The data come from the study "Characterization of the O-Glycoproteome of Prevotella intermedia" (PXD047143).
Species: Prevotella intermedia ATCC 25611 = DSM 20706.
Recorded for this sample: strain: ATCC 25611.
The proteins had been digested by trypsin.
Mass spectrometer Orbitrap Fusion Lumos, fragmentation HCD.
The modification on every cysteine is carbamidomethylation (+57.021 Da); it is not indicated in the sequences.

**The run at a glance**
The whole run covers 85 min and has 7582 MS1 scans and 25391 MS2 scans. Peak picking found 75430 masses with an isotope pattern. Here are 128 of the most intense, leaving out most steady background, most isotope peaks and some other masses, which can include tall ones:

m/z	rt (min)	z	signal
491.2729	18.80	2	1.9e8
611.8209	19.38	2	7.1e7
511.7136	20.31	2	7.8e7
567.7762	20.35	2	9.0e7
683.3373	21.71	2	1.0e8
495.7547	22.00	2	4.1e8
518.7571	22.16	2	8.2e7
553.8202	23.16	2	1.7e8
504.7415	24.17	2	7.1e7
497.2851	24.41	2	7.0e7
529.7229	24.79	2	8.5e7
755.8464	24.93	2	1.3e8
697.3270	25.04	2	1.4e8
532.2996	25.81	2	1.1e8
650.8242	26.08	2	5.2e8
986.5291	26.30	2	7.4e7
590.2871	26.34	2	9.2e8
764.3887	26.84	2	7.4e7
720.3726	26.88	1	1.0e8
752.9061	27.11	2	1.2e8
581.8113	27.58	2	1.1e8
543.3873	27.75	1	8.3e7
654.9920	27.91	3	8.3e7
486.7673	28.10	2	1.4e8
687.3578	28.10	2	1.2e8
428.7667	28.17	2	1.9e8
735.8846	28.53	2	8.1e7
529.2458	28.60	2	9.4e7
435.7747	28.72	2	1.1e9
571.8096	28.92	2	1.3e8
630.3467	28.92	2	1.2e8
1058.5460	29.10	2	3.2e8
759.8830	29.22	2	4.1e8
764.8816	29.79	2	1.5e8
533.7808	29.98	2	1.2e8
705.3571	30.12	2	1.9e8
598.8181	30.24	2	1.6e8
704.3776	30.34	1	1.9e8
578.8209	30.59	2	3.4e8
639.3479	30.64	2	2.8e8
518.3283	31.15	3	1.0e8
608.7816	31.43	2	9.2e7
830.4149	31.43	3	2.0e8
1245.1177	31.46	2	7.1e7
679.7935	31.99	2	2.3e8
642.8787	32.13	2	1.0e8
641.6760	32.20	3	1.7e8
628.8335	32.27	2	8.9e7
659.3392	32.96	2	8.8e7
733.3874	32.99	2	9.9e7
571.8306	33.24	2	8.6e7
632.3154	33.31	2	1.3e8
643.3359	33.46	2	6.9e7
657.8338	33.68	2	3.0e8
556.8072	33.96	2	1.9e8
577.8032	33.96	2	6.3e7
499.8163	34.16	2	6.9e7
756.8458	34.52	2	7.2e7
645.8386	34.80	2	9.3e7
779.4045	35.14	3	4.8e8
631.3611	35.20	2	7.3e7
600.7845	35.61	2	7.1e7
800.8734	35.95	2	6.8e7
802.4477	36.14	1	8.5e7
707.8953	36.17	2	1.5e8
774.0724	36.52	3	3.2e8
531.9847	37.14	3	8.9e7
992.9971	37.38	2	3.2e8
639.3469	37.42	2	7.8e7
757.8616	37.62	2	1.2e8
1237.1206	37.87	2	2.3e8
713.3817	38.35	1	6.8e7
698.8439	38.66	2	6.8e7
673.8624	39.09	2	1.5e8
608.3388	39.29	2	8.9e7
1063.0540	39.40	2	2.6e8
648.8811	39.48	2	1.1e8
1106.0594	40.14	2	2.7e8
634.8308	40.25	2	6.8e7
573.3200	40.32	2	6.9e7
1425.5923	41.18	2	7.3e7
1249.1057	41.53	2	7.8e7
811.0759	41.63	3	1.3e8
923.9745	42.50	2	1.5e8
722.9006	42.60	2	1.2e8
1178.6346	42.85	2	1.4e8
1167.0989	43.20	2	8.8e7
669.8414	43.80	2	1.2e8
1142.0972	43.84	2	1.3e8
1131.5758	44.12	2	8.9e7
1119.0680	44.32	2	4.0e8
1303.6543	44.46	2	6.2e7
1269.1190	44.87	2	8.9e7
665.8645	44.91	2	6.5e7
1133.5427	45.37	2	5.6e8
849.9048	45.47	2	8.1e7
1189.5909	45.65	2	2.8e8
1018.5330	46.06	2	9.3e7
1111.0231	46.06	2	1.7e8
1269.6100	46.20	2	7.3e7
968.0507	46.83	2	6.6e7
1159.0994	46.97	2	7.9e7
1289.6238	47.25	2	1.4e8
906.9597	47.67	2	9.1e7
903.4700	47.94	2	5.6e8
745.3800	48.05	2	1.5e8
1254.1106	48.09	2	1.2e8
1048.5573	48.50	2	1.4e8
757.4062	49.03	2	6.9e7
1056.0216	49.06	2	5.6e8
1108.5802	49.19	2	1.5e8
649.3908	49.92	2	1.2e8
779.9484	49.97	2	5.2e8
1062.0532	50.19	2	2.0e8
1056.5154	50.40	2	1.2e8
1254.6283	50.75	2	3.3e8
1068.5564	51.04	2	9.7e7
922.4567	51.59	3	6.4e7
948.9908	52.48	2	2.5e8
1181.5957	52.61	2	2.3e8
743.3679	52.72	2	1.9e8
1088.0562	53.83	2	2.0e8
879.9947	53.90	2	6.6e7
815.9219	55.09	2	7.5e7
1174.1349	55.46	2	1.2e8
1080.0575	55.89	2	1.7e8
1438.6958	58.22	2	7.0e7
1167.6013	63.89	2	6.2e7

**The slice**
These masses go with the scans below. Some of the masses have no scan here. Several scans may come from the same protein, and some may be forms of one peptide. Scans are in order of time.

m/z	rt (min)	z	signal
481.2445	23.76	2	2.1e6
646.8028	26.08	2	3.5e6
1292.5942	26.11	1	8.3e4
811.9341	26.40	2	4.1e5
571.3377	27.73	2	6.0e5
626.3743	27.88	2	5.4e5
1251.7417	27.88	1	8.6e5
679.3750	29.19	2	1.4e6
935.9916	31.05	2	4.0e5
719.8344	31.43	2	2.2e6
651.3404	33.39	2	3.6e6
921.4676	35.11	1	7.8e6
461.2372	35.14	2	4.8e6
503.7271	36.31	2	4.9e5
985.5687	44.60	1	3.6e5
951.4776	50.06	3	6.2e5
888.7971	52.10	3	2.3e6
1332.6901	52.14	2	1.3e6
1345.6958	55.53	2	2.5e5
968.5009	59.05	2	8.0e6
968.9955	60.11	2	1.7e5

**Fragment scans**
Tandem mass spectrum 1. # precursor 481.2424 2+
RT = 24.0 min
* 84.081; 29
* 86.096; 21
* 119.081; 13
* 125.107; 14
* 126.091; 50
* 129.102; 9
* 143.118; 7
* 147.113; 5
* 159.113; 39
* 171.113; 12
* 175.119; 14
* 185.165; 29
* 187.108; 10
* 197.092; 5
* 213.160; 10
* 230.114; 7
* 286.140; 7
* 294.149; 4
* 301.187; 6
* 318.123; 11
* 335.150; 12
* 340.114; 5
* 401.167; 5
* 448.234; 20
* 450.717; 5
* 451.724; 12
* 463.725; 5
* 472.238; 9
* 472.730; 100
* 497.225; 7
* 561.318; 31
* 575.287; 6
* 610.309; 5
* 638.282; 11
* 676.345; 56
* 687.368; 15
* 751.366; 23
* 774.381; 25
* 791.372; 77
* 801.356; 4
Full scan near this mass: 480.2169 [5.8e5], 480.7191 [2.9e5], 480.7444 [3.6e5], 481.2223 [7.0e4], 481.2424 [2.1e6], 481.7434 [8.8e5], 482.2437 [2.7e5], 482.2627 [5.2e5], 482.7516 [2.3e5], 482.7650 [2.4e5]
What each peak is: 175.119 y1; 335.150 y2; 448.234 y3; 561.318 y4; 676.345 y5; 791.372 y6; 171.113 b1; 286.140 b2; 401.167 b3; 318.123 y2-NH3; 497.225 b4-NH3; 610.309 b5-NH3; 143.118 a1; 472.238 prec-H2O 2+; 472.730 prec-NH3 2+; 84.081 imm K-NH3; 86.096 imm L/I
Possible identities:
#1 [+42.0106]-KDDLICR 90%

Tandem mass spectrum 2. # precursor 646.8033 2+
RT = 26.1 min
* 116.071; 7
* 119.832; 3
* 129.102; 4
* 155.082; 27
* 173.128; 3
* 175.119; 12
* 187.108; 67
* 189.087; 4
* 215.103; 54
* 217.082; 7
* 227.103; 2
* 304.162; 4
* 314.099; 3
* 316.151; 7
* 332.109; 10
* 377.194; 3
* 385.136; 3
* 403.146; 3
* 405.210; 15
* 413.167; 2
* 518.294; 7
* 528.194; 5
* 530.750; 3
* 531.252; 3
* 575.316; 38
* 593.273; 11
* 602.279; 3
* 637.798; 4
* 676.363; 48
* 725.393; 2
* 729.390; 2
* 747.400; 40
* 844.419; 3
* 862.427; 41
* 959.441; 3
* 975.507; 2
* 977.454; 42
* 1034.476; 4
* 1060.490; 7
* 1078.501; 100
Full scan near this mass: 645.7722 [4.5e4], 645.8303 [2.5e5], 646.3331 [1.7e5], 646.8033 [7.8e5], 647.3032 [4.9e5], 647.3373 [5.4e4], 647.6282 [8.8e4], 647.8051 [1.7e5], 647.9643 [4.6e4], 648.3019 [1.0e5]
What each peak is: 175.119 y1; 304.162 y2; 405.210 y3; 518.294 y4; 575.316 y5; 676.363 y6; 747.400 y7; 862.427 y8; 977.454 y9; 1078.501 y10; 215.103 b2; 316.151 b3; 729.390 y7-H2O; 844.419 y8-H2O; 959.441 y9-H2O; 1060.490 y10-H2O; 530.750 y10-H2O 2+; 602.279 y11-H2O 2+; 413.167 b4-H2O; 528.194 b5-H2O; 187.108 a2; 637.798 prec-H2O 2+; 189.087 int TD-CO; 217.082 int TD; 314.099 int TDD-H2O; 332.109 int TDD; 403.146 int TDDA; 531.252 y10-H2O 2+ iso1
Possible identities:
#1 AE[+14.0157]TDDATGLTER 90%

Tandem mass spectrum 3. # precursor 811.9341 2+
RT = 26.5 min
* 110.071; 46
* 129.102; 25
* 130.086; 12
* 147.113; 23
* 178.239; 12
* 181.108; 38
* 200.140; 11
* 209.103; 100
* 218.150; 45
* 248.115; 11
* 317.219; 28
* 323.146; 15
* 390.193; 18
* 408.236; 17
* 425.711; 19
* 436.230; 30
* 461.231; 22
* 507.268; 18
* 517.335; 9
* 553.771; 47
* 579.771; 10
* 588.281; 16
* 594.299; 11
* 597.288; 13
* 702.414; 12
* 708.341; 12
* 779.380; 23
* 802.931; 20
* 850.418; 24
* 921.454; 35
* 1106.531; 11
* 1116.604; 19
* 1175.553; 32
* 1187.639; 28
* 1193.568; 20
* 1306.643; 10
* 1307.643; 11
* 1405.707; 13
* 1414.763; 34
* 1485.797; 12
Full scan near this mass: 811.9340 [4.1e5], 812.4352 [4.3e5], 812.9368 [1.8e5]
What each peak is: 147.113 y1; 218.150 y2; 317.219 y3; 517.335 y5; 702.414 y7; 1116.604 y12; 1187.639 y13; 1414.763 y16; 1485.797 y17; 209.103 b2; 323.146 b4; 436.230 b5; 507.268 b6; 594.299 b7; 708.341 b8; 779.380 b9; 390.193 b9 2+; 850.418 b10; 425.711 b10 2+; 921.454 b11; 461.231 b11 2+; 1106.531 b13; 553.771 b13 2+; 1193.568 b14; 597.288 b14 2+; 1306.643 b15; 1405.707 b16; 129.102 y1-H2O; 130.086 y1-NH3; 200.140 y2-H2O; 248.115 b3-H2O; 1175.553 b14-H2O; 588.281 b14-H2O 2+; 181.108 a2; 408.236 a5; 802.931 prec-H2O 2+; 110.071 imm H; 1307.643 b15 iso1
Possible identities:
#1 HAGGIASNAAANASIVAK 99%

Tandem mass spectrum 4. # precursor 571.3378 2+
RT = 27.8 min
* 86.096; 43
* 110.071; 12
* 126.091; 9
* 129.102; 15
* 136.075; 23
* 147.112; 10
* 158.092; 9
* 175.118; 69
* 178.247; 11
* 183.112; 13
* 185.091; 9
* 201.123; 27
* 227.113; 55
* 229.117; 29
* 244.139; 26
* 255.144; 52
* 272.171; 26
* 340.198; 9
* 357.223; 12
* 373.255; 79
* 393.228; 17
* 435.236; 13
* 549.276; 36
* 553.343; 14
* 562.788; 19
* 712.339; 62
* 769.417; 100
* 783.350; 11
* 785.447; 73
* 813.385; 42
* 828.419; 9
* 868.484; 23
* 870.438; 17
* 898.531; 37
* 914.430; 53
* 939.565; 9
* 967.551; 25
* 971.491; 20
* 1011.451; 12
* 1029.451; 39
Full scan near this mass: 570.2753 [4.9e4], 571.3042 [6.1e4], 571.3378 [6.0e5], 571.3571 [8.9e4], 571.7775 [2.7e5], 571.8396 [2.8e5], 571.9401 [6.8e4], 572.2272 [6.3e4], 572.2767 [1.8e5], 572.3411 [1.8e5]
What each peak is: 175.118 y1; 373.255 y3; 785.447 y7; 393.228 y7 2+; 898.531 y8; 244.139 b2; 357.223 b3; 769.417 b7; 868.484 b8; 967.551 b9; 158.092 y1-NH3; 227.113 b2-NH3; 340.198 b3-NH3; 183.112 int TV-H2O; 201.123 int TV; 86.096 imm L/I
Possible identities:
#1 SRIPTVDVVR 99%

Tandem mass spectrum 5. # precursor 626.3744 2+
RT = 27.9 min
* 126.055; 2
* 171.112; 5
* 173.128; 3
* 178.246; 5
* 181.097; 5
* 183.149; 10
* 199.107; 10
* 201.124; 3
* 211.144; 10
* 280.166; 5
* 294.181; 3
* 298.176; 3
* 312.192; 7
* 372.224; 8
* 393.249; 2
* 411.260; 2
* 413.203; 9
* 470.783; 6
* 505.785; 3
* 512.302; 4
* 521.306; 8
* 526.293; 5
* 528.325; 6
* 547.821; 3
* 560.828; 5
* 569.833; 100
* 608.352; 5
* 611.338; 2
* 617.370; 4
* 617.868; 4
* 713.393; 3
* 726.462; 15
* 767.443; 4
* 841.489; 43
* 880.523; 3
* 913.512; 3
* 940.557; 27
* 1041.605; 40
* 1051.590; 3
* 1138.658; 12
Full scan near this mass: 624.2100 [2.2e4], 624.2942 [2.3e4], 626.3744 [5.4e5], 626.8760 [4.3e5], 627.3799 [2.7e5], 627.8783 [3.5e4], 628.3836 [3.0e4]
What each peak is: 372.224 y4; 528.325 y5; 726.462 y7; 841.489 y8; 940.557 y9; 470.783 y9 2+; 1041.605 y10; 521.306 y10 2+; 1138.658 y11; 569.833 y11 2+; 211.144 b2; 312.192 b3; 411.260 b4; 880.523 b8; 201.124 y2-NH3; 512.302 y10-H2O 2+; 560.828 y11-H2O 2+; 294.181 b3-H2O; 393.249 b4-H2O; 183.149 a2; 617.370 prec-H2O 2+; 171.112 int PT-CO; 181.097 int PT-H2O; 199.107 int PT; 280.166 int PTV-H2O; 298.176 int PTV; 413.203 int PTVD; 611.338 int PTVDVV; 617.868 prec-H2O 2+ iso1
Possible identities:
#1 IPTVDVVRPGAK 99%

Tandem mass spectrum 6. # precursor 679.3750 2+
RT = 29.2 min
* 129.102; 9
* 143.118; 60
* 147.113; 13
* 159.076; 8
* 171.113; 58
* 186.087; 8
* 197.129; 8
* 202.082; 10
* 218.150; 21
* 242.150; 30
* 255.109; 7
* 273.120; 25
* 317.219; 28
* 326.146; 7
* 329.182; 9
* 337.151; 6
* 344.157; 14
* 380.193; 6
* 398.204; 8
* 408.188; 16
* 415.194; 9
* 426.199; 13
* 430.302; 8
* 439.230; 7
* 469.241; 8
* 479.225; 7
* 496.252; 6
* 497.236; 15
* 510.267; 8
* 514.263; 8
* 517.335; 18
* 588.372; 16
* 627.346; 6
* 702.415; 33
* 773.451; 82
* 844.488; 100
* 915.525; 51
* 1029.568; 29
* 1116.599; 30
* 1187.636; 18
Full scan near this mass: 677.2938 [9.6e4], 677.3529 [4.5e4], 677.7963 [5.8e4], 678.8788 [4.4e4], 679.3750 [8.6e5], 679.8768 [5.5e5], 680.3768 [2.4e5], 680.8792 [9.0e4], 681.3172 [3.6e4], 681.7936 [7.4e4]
Against scan 3, this peptide measures about 265.12 Da lighter. Recurring here: that scan's y1, y2, y3, y5, y7, y12 and y13. Shifted by that mass: scan 3's b5 to 171.113 (b2 here), b6 to 242.150 (b3 here), b7 to 329.182 (b4 here), b9 to 514.263 (b6 here).
What each peak is: 147.113 y1; 218.150 y2; 317.219 y3; 430.302 y4; 517.335 y5; 588.372 y6; 702.415 y7; 773.451 y8; 844.488 y9; 915.525 y10; 1029.568 y11; 1116.599 y12; 1187.636 y13; 171.113 b2; 242.150 b3; 329.182 b4; 514.263 b6; 129.102 y1-H2O; 426.199 b5-NH3; 496.252 b6-H2O; 497.236 b6-NH3; 143.118 a2; 159.076 int AS; 186.087 int NA; 202.082 int SN; 255.109 int ASN-H2O; 273.120 int ASN; 344.157 int ASNA
Possible identities:
#1 GIASNAAANASIVAK 99%

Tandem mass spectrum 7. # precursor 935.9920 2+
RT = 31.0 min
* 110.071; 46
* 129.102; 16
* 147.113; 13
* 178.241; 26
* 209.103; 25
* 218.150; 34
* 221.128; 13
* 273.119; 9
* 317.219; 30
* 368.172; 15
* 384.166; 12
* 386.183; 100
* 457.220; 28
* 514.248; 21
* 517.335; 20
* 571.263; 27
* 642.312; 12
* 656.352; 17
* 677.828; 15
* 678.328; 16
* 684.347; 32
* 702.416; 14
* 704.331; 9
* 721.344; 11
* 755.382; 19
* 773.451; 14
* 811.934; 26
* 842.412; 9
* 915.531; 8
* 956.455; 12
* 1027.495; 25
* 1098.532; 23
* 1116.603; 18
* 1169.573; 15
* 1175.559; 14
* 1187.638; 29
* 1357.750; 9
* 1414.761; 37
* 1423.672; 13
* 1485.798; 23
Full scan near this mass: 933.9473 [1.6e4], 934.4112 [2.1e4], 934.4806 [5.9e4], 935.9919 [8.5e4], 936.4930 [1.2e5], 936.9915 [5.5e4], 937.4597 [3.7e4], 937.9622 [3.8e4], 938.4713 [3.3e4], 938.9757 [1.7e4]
Relative to scan 3, this peptide measures about 248.12 Da heavier. Recurring here: scan 3's y2, y3, y5, y7, y12, y13, y16 and y17. Moved by the same mass: that scan's b2 to 457.220 (b4 here), b4 to 571.263 (b6 here), b5 to 684.347 (b7 here), b6 to 755.382 (b8 here), b7 to 842.412 (b9 here).
What each peak is: 147.113 y1; 218.150 y2; 317.219 y3; 517.335 y5; 702.416 y7; 773.451 y8; 915.531 y10; 1116.603 y12; 1187.638 y13; 1357.750 y15; 1414.761 y16; 1485.798 y17; 811.934 y18 2+; 386.183 b3; 457.220 b4; 571.263 b6; 684.347 b7; 755.382 b8; 842.412 b9; 956.455 b10; 1027.495 b11; 1098.532 b12; 1169.573 b13; 642.312 b14 2+; 677.828 b15 2+; 721.344 b16 2+; 129.102 y1-H2O; 368.172 b3-H2O; 1423.672 b16-H2O; 221.128 a2; 656.352 a7; 209.103 int HA; 273.119 int ASN; 110.071 imm H; 678.328 b15 2+ iso1
Possible identities:
#1 TFHAGGIASNAAANASIVAK 99%

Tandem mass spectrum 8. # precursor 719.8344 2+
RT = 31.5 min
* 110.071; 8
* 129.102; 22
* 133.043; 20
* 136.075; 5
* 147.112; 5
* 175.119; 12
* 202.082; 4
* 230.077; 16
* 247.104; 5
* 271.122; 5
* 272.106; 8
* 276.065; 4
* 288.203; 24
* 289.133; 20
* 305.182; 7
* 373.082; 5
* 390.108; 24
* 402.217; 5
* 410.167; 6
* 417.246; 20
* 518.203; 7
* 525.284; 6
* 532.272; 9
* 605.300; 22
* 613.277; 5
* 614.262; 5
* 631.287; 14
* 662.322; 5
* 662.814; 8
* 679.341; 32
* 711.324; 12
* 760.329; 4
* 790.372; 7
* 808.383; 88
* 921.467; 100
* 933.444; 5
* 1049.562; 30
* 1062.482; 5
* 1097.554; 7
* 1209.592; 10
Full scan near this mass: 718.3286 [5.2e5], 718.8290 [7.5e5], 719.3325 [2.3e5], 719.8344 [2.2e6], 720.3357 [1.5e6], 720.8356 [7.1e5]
What each peak is: 175.119 y1; 288.203 y2; 417.246 y3; 532.272 y4; 679.341 y5; 808.383 y6; 921.467 y7; 1049.562 y8; 525.284 y8 2+; 1209.592 y9; 605.300 y9 2+; 662.814 y10 2+; 230.077 b2; 390.108 b3; 518.203 b4; 631.287 b5; 760.329 b6; 790.372 y6-H2O; 373.082 b3-NH3; 613.277 b5-H2O; 614.262 b5-NH3; 202.082 a2; 711.324 prec-NH3 2+; 276.065 int DC; 289.133 int CK; 402.217 int CKI; 133.043 imm C(cam)
Possible identities:
#1 NDCKIEFDELR 99%

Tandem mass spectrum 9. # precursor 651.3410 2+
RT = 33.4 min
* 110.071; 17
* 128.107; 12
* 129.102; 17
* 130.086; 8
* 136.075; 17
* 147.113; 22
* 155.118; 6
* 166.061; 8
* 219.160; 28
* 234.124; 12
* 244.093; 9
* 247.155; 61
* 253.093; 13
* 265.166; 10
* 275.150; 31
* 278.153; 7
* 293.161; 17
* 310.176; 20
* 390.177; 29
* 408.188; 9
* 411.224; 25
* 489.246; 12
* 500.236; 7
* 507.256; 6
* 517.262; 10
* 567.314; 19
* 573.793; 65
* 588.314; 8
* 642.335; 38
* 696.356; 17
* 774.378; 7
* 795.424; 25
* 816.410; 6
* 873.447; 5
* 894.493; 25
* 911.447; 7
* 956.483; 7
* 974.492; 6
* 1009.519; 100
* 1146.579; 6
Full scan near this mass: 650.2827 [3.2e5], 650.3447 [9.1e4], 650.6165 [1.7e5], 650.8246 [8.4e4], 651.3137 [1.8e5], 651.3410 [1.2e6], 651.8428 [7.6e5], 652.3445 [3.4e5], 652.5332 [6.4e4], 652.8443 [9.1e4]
What each peak is: 147.113 y1; 310.176 y2; 411.224 y3; 567.314 y5; 696.356 y6; 795.424 y7; 894.493 y8; 1009.519 y9; 1146.579 y10; 573.793 y10 2+; 293.161 b2; 408.188 b3; 507.256 b4; 129.102 y1-H2O; 130.086 y1-NH3; 275.150 b2-H2O; 390.177 b3-H2O; 489.246 b4-H2O; 588.314 b5-H2O; 774.378 b7-H2O; 873.447 b8-H2O; 974.492 b9-H2O; 128.107 a1; 265.166 a2; 642.335 prec-H2O 2+; 253.093 int HD; 110.071 imm H; 136.075 imm Y
Possible identities:
#1 [+42.0106]-LHDVVEGVTYK 85%

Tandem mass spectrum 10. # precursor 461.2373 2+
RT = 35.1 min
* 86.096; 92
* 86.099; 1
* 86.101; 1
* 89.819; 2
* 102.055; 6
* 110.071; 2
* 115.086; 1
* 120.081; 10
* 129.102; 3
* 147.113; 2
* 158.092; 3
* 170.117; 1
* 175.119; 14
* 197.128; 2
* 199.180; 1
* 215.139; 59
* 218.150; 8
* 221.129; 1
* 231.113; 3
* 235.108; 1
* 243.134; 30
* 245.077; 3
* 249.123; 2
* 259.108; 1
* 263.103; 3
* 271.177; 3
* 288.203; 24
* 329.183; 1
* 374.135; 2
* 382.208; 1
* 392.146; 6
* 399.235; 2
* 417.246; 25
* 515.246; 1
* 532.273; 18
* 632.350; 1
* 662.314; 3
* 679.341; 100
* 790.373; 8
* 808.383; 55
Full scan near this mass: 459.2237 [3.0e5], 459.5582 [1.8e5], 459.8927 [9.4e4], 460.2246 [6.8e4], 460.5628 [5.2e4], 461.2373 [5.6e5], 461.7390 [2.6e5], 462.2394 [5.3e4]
Against scan 8, the neutral mass is about 517.19 Da lighter. Shared peaks include scan 8's y1, y2, y3, y4, y5 and y6. Shifted by that mass: that scan's b6 to 243.134 (b2 here).
What each peak is: 175.119 y1; 288.203 y2; 417.246 y3; 532.273 y4; 679.341 y5; 808.383 y6; 243.134 b2; 158.092 y1-NH3; 271.177 y2-NH3; 399.235 y3-H2O; 515.246 y4-NH3; 662.314 y5-NH3; 790.373 y6-H2O; 215.139 a2; 235.108 int FD-CO; 245.077 int DE; 263.103 int FD; 374.135 int EFD-H2O; 392.146 int EFD; 86.096 imm L/I; 102.055 imm E; 120.081 imm F
Possible identities:
#1 IEFDELR 99%

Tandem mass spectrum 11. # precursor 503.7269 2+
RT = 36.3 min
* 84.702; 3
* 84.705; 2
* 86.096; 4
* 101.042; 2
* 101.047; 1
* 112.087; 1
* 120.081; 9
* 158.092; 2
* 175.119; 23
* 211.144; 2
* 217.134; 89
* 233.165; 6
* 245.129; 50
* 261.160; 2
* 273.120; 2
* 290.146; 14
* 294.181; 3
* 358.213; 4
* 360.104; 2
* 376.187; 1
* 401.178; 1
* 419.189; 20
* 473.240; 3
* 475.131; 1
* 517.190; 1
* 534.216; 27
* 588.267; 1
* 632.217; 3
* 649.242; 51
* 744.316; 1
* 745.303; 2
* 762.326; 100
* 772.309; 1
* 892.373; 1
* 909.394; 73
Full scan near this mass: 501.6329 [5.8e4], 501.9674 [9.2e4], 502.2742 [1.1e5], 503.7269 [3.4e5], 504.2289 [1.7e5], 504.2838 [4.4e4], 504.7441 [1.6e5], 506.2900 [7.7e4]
What each peak is: 175.119 y1; 290.146 y2; 419.189 y3; 534.216 y4; 649.242 y5; 762.326 y6; 909.394 y7; 245.129 b2; 358.213 b3; 473.240 b4; 588.267 b5; 158.092 y1-NH3; 273.120 y2-NH3; 401.178 y3-H2O; 517.190 y4-NH3; 632.217 y5-NH3; 744.316 y6-H2O; 745.303 y6-NH3; 892.373 y7-NH3; 217.134 a2; 233.165 int FI-CO; 261.160 int FI; 360.104 int DDE; 376.187 int FID; 475.131 int DDED; 86.096 imm L/I; 112.087 imm R-NH3; 120.081 imm F
Possible identities:
#1 PFIDDEDR 99%

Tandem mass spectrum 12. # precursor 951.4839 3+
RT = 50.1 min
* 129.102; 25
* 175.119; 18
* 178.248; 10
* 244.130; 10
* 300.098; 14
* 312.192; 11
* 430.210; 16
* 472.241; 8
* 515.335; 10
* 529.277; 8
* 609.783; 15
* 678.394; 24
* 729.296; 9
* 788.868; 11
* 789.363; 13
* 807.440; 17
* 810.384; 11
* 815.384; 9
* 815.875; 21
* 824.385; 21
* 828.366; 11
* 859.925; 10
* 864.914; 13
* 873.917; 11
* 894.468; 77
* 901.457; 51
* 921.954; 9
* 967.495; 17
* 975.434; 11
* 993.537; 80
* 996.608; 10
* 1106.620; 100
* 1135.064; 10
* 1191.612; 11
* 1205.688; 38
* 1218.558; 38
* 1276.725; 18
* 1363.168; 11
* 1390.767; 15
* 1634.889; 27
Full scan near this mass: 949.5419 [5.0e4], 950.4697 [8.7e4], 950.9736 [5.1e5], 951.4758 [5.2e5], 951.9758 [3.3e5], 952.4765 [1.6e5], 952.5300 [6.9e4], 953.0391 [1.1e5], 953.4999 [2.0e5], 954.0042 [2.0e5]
What each peak is: 175.119 y1; 515.335 y5; 678.394 y6; 807.440 y7; 894.468 y8; 993.537 y9; 1106.620 y10; 1205.688 y11; 1276.725 y12; 1390.767 y13; 1634.889 y15; 244.130 b2; 472.241 b4; 901.457 b7; 1218.558 b9; 609.783 b9 2+; 788.868 b12 2+; 824.385 b13 2+; 873.917 b14 2+; 967.495 y17-H2O 2+; 815.384 b13-H2O 2+; 815.875 b13-NH3 2+; 864.914 b14-H2O 2+; 921.954 b15-NH3 2+; 430.210 int PFNA; 529.277 int PFNAV; 789.363 b12 2+ iso1
Possible identities:
#1 KDDLICRW[+15.9949]DPFNAVIVSEYAGVLR 70%

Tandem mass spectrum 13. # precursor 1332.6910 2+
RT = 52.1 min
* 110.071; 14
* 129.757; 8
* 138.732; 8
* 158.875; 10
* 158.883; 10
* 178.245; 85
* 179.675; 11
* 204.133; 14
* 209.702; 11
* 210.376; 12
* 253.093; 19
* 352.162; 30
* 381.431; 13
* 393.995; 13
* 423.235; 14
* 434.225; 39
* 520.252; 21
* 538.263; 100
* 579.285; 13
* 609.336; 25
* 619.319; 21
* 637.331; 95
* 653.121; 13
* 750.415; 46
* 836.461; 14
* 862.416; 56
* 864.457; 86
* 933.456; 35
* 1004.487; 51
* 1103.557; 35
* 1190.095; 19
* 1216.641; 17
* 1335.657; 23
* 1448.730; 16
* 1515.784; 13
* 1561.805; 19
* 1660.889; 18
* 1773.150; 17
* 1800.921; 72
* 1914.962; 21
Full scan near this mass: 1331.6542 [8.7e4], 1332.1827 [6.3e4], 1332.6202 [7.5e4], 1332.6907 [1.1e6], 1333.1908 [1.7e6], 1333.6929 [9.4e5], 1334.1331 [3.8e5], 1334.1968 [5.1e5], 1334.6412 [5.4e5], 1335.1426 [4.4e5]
What each peak is: 204.133 y2; 434.225 y4; 862.416 y8; 933.456 y9; 1004.487 y10; 1103.557 y11; 1216.641 y12; 1515.784 y15; 1800.921 y18; 1914.962 y19; 1190.095 y23 2+; 423.235 b4; 538.263 b5; 637.331 b6; 750.415 b7; 864.457 b8; 1335.657 b13; 1448.730 b14; 1561.805 b15; 1660.889 b16; 520.252 b5-H2O; 619.319 b6-H2O; 609.336 a6; 836.461 a8; 253.093 int HD; 352.162 int VHD; 110.071 imm H
Possible identities:
#1 VSVHDVINPSTGELIVAAGEEITEGK 99%

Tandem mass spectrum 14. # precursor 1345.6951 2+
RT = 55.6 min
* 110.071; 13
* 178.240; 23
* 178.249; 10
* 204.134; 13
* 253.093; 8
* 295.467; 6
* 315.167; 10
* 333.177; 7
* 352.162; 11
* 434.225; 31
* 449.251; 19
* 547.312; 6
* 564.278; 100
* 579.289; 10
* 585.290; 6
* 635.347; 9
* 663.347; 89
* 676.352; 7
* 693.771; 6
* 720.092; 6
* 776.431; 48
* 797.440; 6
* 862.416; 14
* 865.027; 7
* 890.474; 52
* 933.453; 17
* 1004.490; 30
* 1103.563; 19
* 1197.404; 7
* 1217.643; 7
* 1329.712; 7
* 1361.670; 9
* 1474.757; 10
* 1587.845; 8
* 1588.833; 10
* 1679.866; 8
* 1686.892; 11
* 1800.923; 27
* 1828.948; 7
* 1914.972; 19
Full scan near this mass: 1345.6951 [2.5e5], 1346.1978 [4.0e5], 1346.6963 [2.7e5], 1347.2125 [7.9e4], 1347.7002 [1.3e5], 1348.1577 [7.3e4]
Compared with scan 13, this peptide measures about 26.01 Da heavier. Shared peaks include scan 13's y2, y4, y8, y9, y10, y11, y18 and y19. Moved by the same mass: scan 13's b4 to 449.251, b5 to 564.278, b6 to 663.347, b7 to 776.431, b8 to 890.474.
What each peak is: 204.134 y2; 333.177 y3; 434.225 y4; 547.312 y5; 676.352 y6; 862.416 y8; 933.453 y9; 1004.490 y10; 1103.563 y11; 1800.923 y18; 1914.972 y19; 449.251 b4; 564.278 b5; 663.347 b6; 776.431 b7; 890.474 b8; 1361.670 b13; 1474.757 b14; 1587.845 b15; 315.167 y3-H2O; 635.347 a6; 253.093 int HD; 352.162 int VHD; 585.290 int PSTGEL; 110.071 imm H
Possible identities:
#1 [+26.0157]-VSVHDVINPSTGELIVAAGEEITEGK 90%

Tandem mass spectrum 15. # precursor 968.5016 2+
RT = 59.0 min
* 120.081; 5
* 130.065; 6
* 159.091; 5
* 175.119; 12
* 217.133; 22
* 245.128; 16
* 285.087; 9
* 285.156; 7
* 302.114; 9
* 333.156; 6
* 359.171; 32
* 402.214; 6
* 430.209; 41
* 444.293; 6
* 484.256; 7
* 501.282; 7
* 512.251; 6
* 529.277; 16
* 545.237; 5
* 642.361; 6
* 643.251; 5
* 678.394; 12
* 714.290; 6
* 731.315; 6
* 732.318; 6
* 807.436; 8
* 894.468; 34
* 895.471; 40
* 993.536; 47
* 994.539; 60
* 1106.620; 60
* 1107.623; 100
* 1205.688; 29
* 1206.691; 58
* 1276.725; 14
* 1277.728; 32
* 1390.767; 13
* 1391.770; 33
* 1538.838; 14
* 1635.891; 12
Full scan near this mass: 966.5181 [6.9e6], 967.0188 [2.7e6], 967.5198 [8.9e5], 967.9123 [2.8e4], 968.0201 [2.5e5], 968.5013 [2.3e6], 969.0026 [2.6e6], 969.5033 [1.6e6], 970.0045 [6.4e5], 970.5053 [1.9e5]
What each peak is: 175.119 y1; 444.293 y4; 678.394 y6; 807.436 y7; 894.468 y8; 993.536 y9; 1106.620 y10; 1205.688 y11; 1276.725 y12; 1390.767 y13; 302.114 b2; 731.315 b6; 643.251 b5-NH3; 714.290 b6-NH3; 285.156 int NAV; 333.156 int FNA; 359.171 int PFN; 430.209 int PFNA; 529.277 int PFNAV; 642.361 int PFNAVI; 120.081 imm F; 159.091 imm W
Possible identities:
#1 WDPFNAVIVSEYAGVLR 99%

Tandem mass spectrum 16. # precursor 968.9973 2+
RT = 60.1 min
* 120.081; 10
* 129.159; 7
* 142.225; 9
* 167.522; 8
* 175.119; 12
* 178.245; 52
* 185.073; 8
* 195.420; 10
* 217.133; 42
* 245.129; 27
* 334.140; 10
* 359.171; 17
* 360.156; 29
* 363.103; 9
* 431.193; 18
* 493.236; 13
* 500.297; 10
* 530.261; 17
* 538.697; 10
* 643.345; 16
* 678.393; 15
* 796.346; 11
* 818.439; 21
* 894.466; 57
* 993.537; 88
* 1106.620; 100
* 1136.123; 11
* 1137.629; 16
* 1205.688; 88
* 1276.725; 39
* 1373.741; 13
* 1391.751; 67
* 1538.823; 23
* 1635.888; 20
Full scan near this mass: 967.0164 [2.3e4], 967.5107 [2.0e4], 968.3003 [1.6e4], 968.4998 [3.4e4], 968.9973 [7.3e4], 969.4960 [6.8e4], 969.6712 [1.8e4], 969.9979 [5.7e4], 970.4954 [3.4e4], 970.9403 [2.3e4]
Compared with scan 15, the neutral mass is about 0.99 Da heavier. The peaks in common include scan 15's y1, y6, y8, y9, y10, y11 and y12. Moved by the same mass: scan 15's y13 to 1391.751.
What each peak is: 175.119 y1; 678.393 y6; 894.466 y8; 993.537 y9; 1106.620 y10; 1205.688 y11; 1276.725 y12; 1391.751 y13; 1538.823 y14; 818.439 y15 2+; 1373.741 y13-H2O; 217.133 int PF-CO; 245.129 int PF; 334.140 int FN[+0.9840]A; 360.156 int DPF; 431.193 int PFN[+0.9840]A; 530.261 int PFN[+0.9840]AV; 643.345 int PFN[+0.9840]AVI; 120.081 imm F
Possible identities:
#1 WDPFN[+0.9840]AVIVSEYAGVLR 99%

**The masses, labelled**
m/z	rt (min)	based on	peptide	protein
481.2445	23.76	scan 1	[+42.0106]-KDDLICR	rpoC
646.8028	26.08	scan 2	AE[+14.0157]TDDATGLTER	rpoC
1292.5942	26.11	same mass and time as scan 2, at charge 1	AE[+14.0157]TDDATGLTER	rpoC
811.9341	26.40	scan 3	HAGGIASNAAANASIVAK	rpoC
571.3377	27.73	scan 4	SRIPTVDVVR	rpoC
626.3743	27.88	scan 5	IPTVDVVRPGAK	rpoC
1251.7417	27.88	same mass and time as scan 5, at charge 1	IPTVDVVRPGAK	rpoC
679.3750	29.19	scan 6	GIASNAAANASIVAK	rpoC
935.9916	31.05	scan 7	TFHAGGIASNAAANASIVAK	rpoC
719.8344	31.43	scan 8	NDCKIEFDELR	rpoC
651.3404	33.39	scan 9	[+42.0106]-LHDVVEGVTYK	rpoC
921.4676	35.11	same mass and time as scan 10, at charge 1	IEFDELR	rpoC
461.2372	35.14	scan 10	IEFDELR	rpoC
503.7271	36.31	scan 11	PFIDDEDR	rpoC
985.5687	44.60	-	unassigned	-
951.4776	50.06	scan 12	KDDLICRW[+15.9949]DPFNAVIVSEYAGVLR (uncertain)	rpoC, if the peptide is right
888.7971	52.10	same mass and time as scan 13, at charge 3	VSVHDVINPSTGELIVAAGEEITEGK	rpoC
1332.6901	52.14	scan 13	VSVHDVINPSTGELIVAAGEEITEGK	rpoC
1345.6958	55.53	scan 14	[+26.0157]-VSVHDVINPSTGELIVAAGEEITEGK	rpoC
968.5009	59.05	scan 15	WDPFNAVIVSEYAGVLR	rpoC
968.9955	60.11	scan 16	WDPFN[+0.9840]AVIVSEYAGVLR	rpoC

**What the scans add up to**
- Scans 1, 2, 3, 4, 5, 6, 7, 8, 9, 10, 11, 13, 14, 15 and 16: 13 peptides of DNA-directed RNA polymerase subunit beta' (rpoC, A0A2G9IHY2). These scans cover residues 854-879, 945-975, 978-985, 1029-1075 and 1084-1097 of its 1454 residues. Scan 12 may belong here too.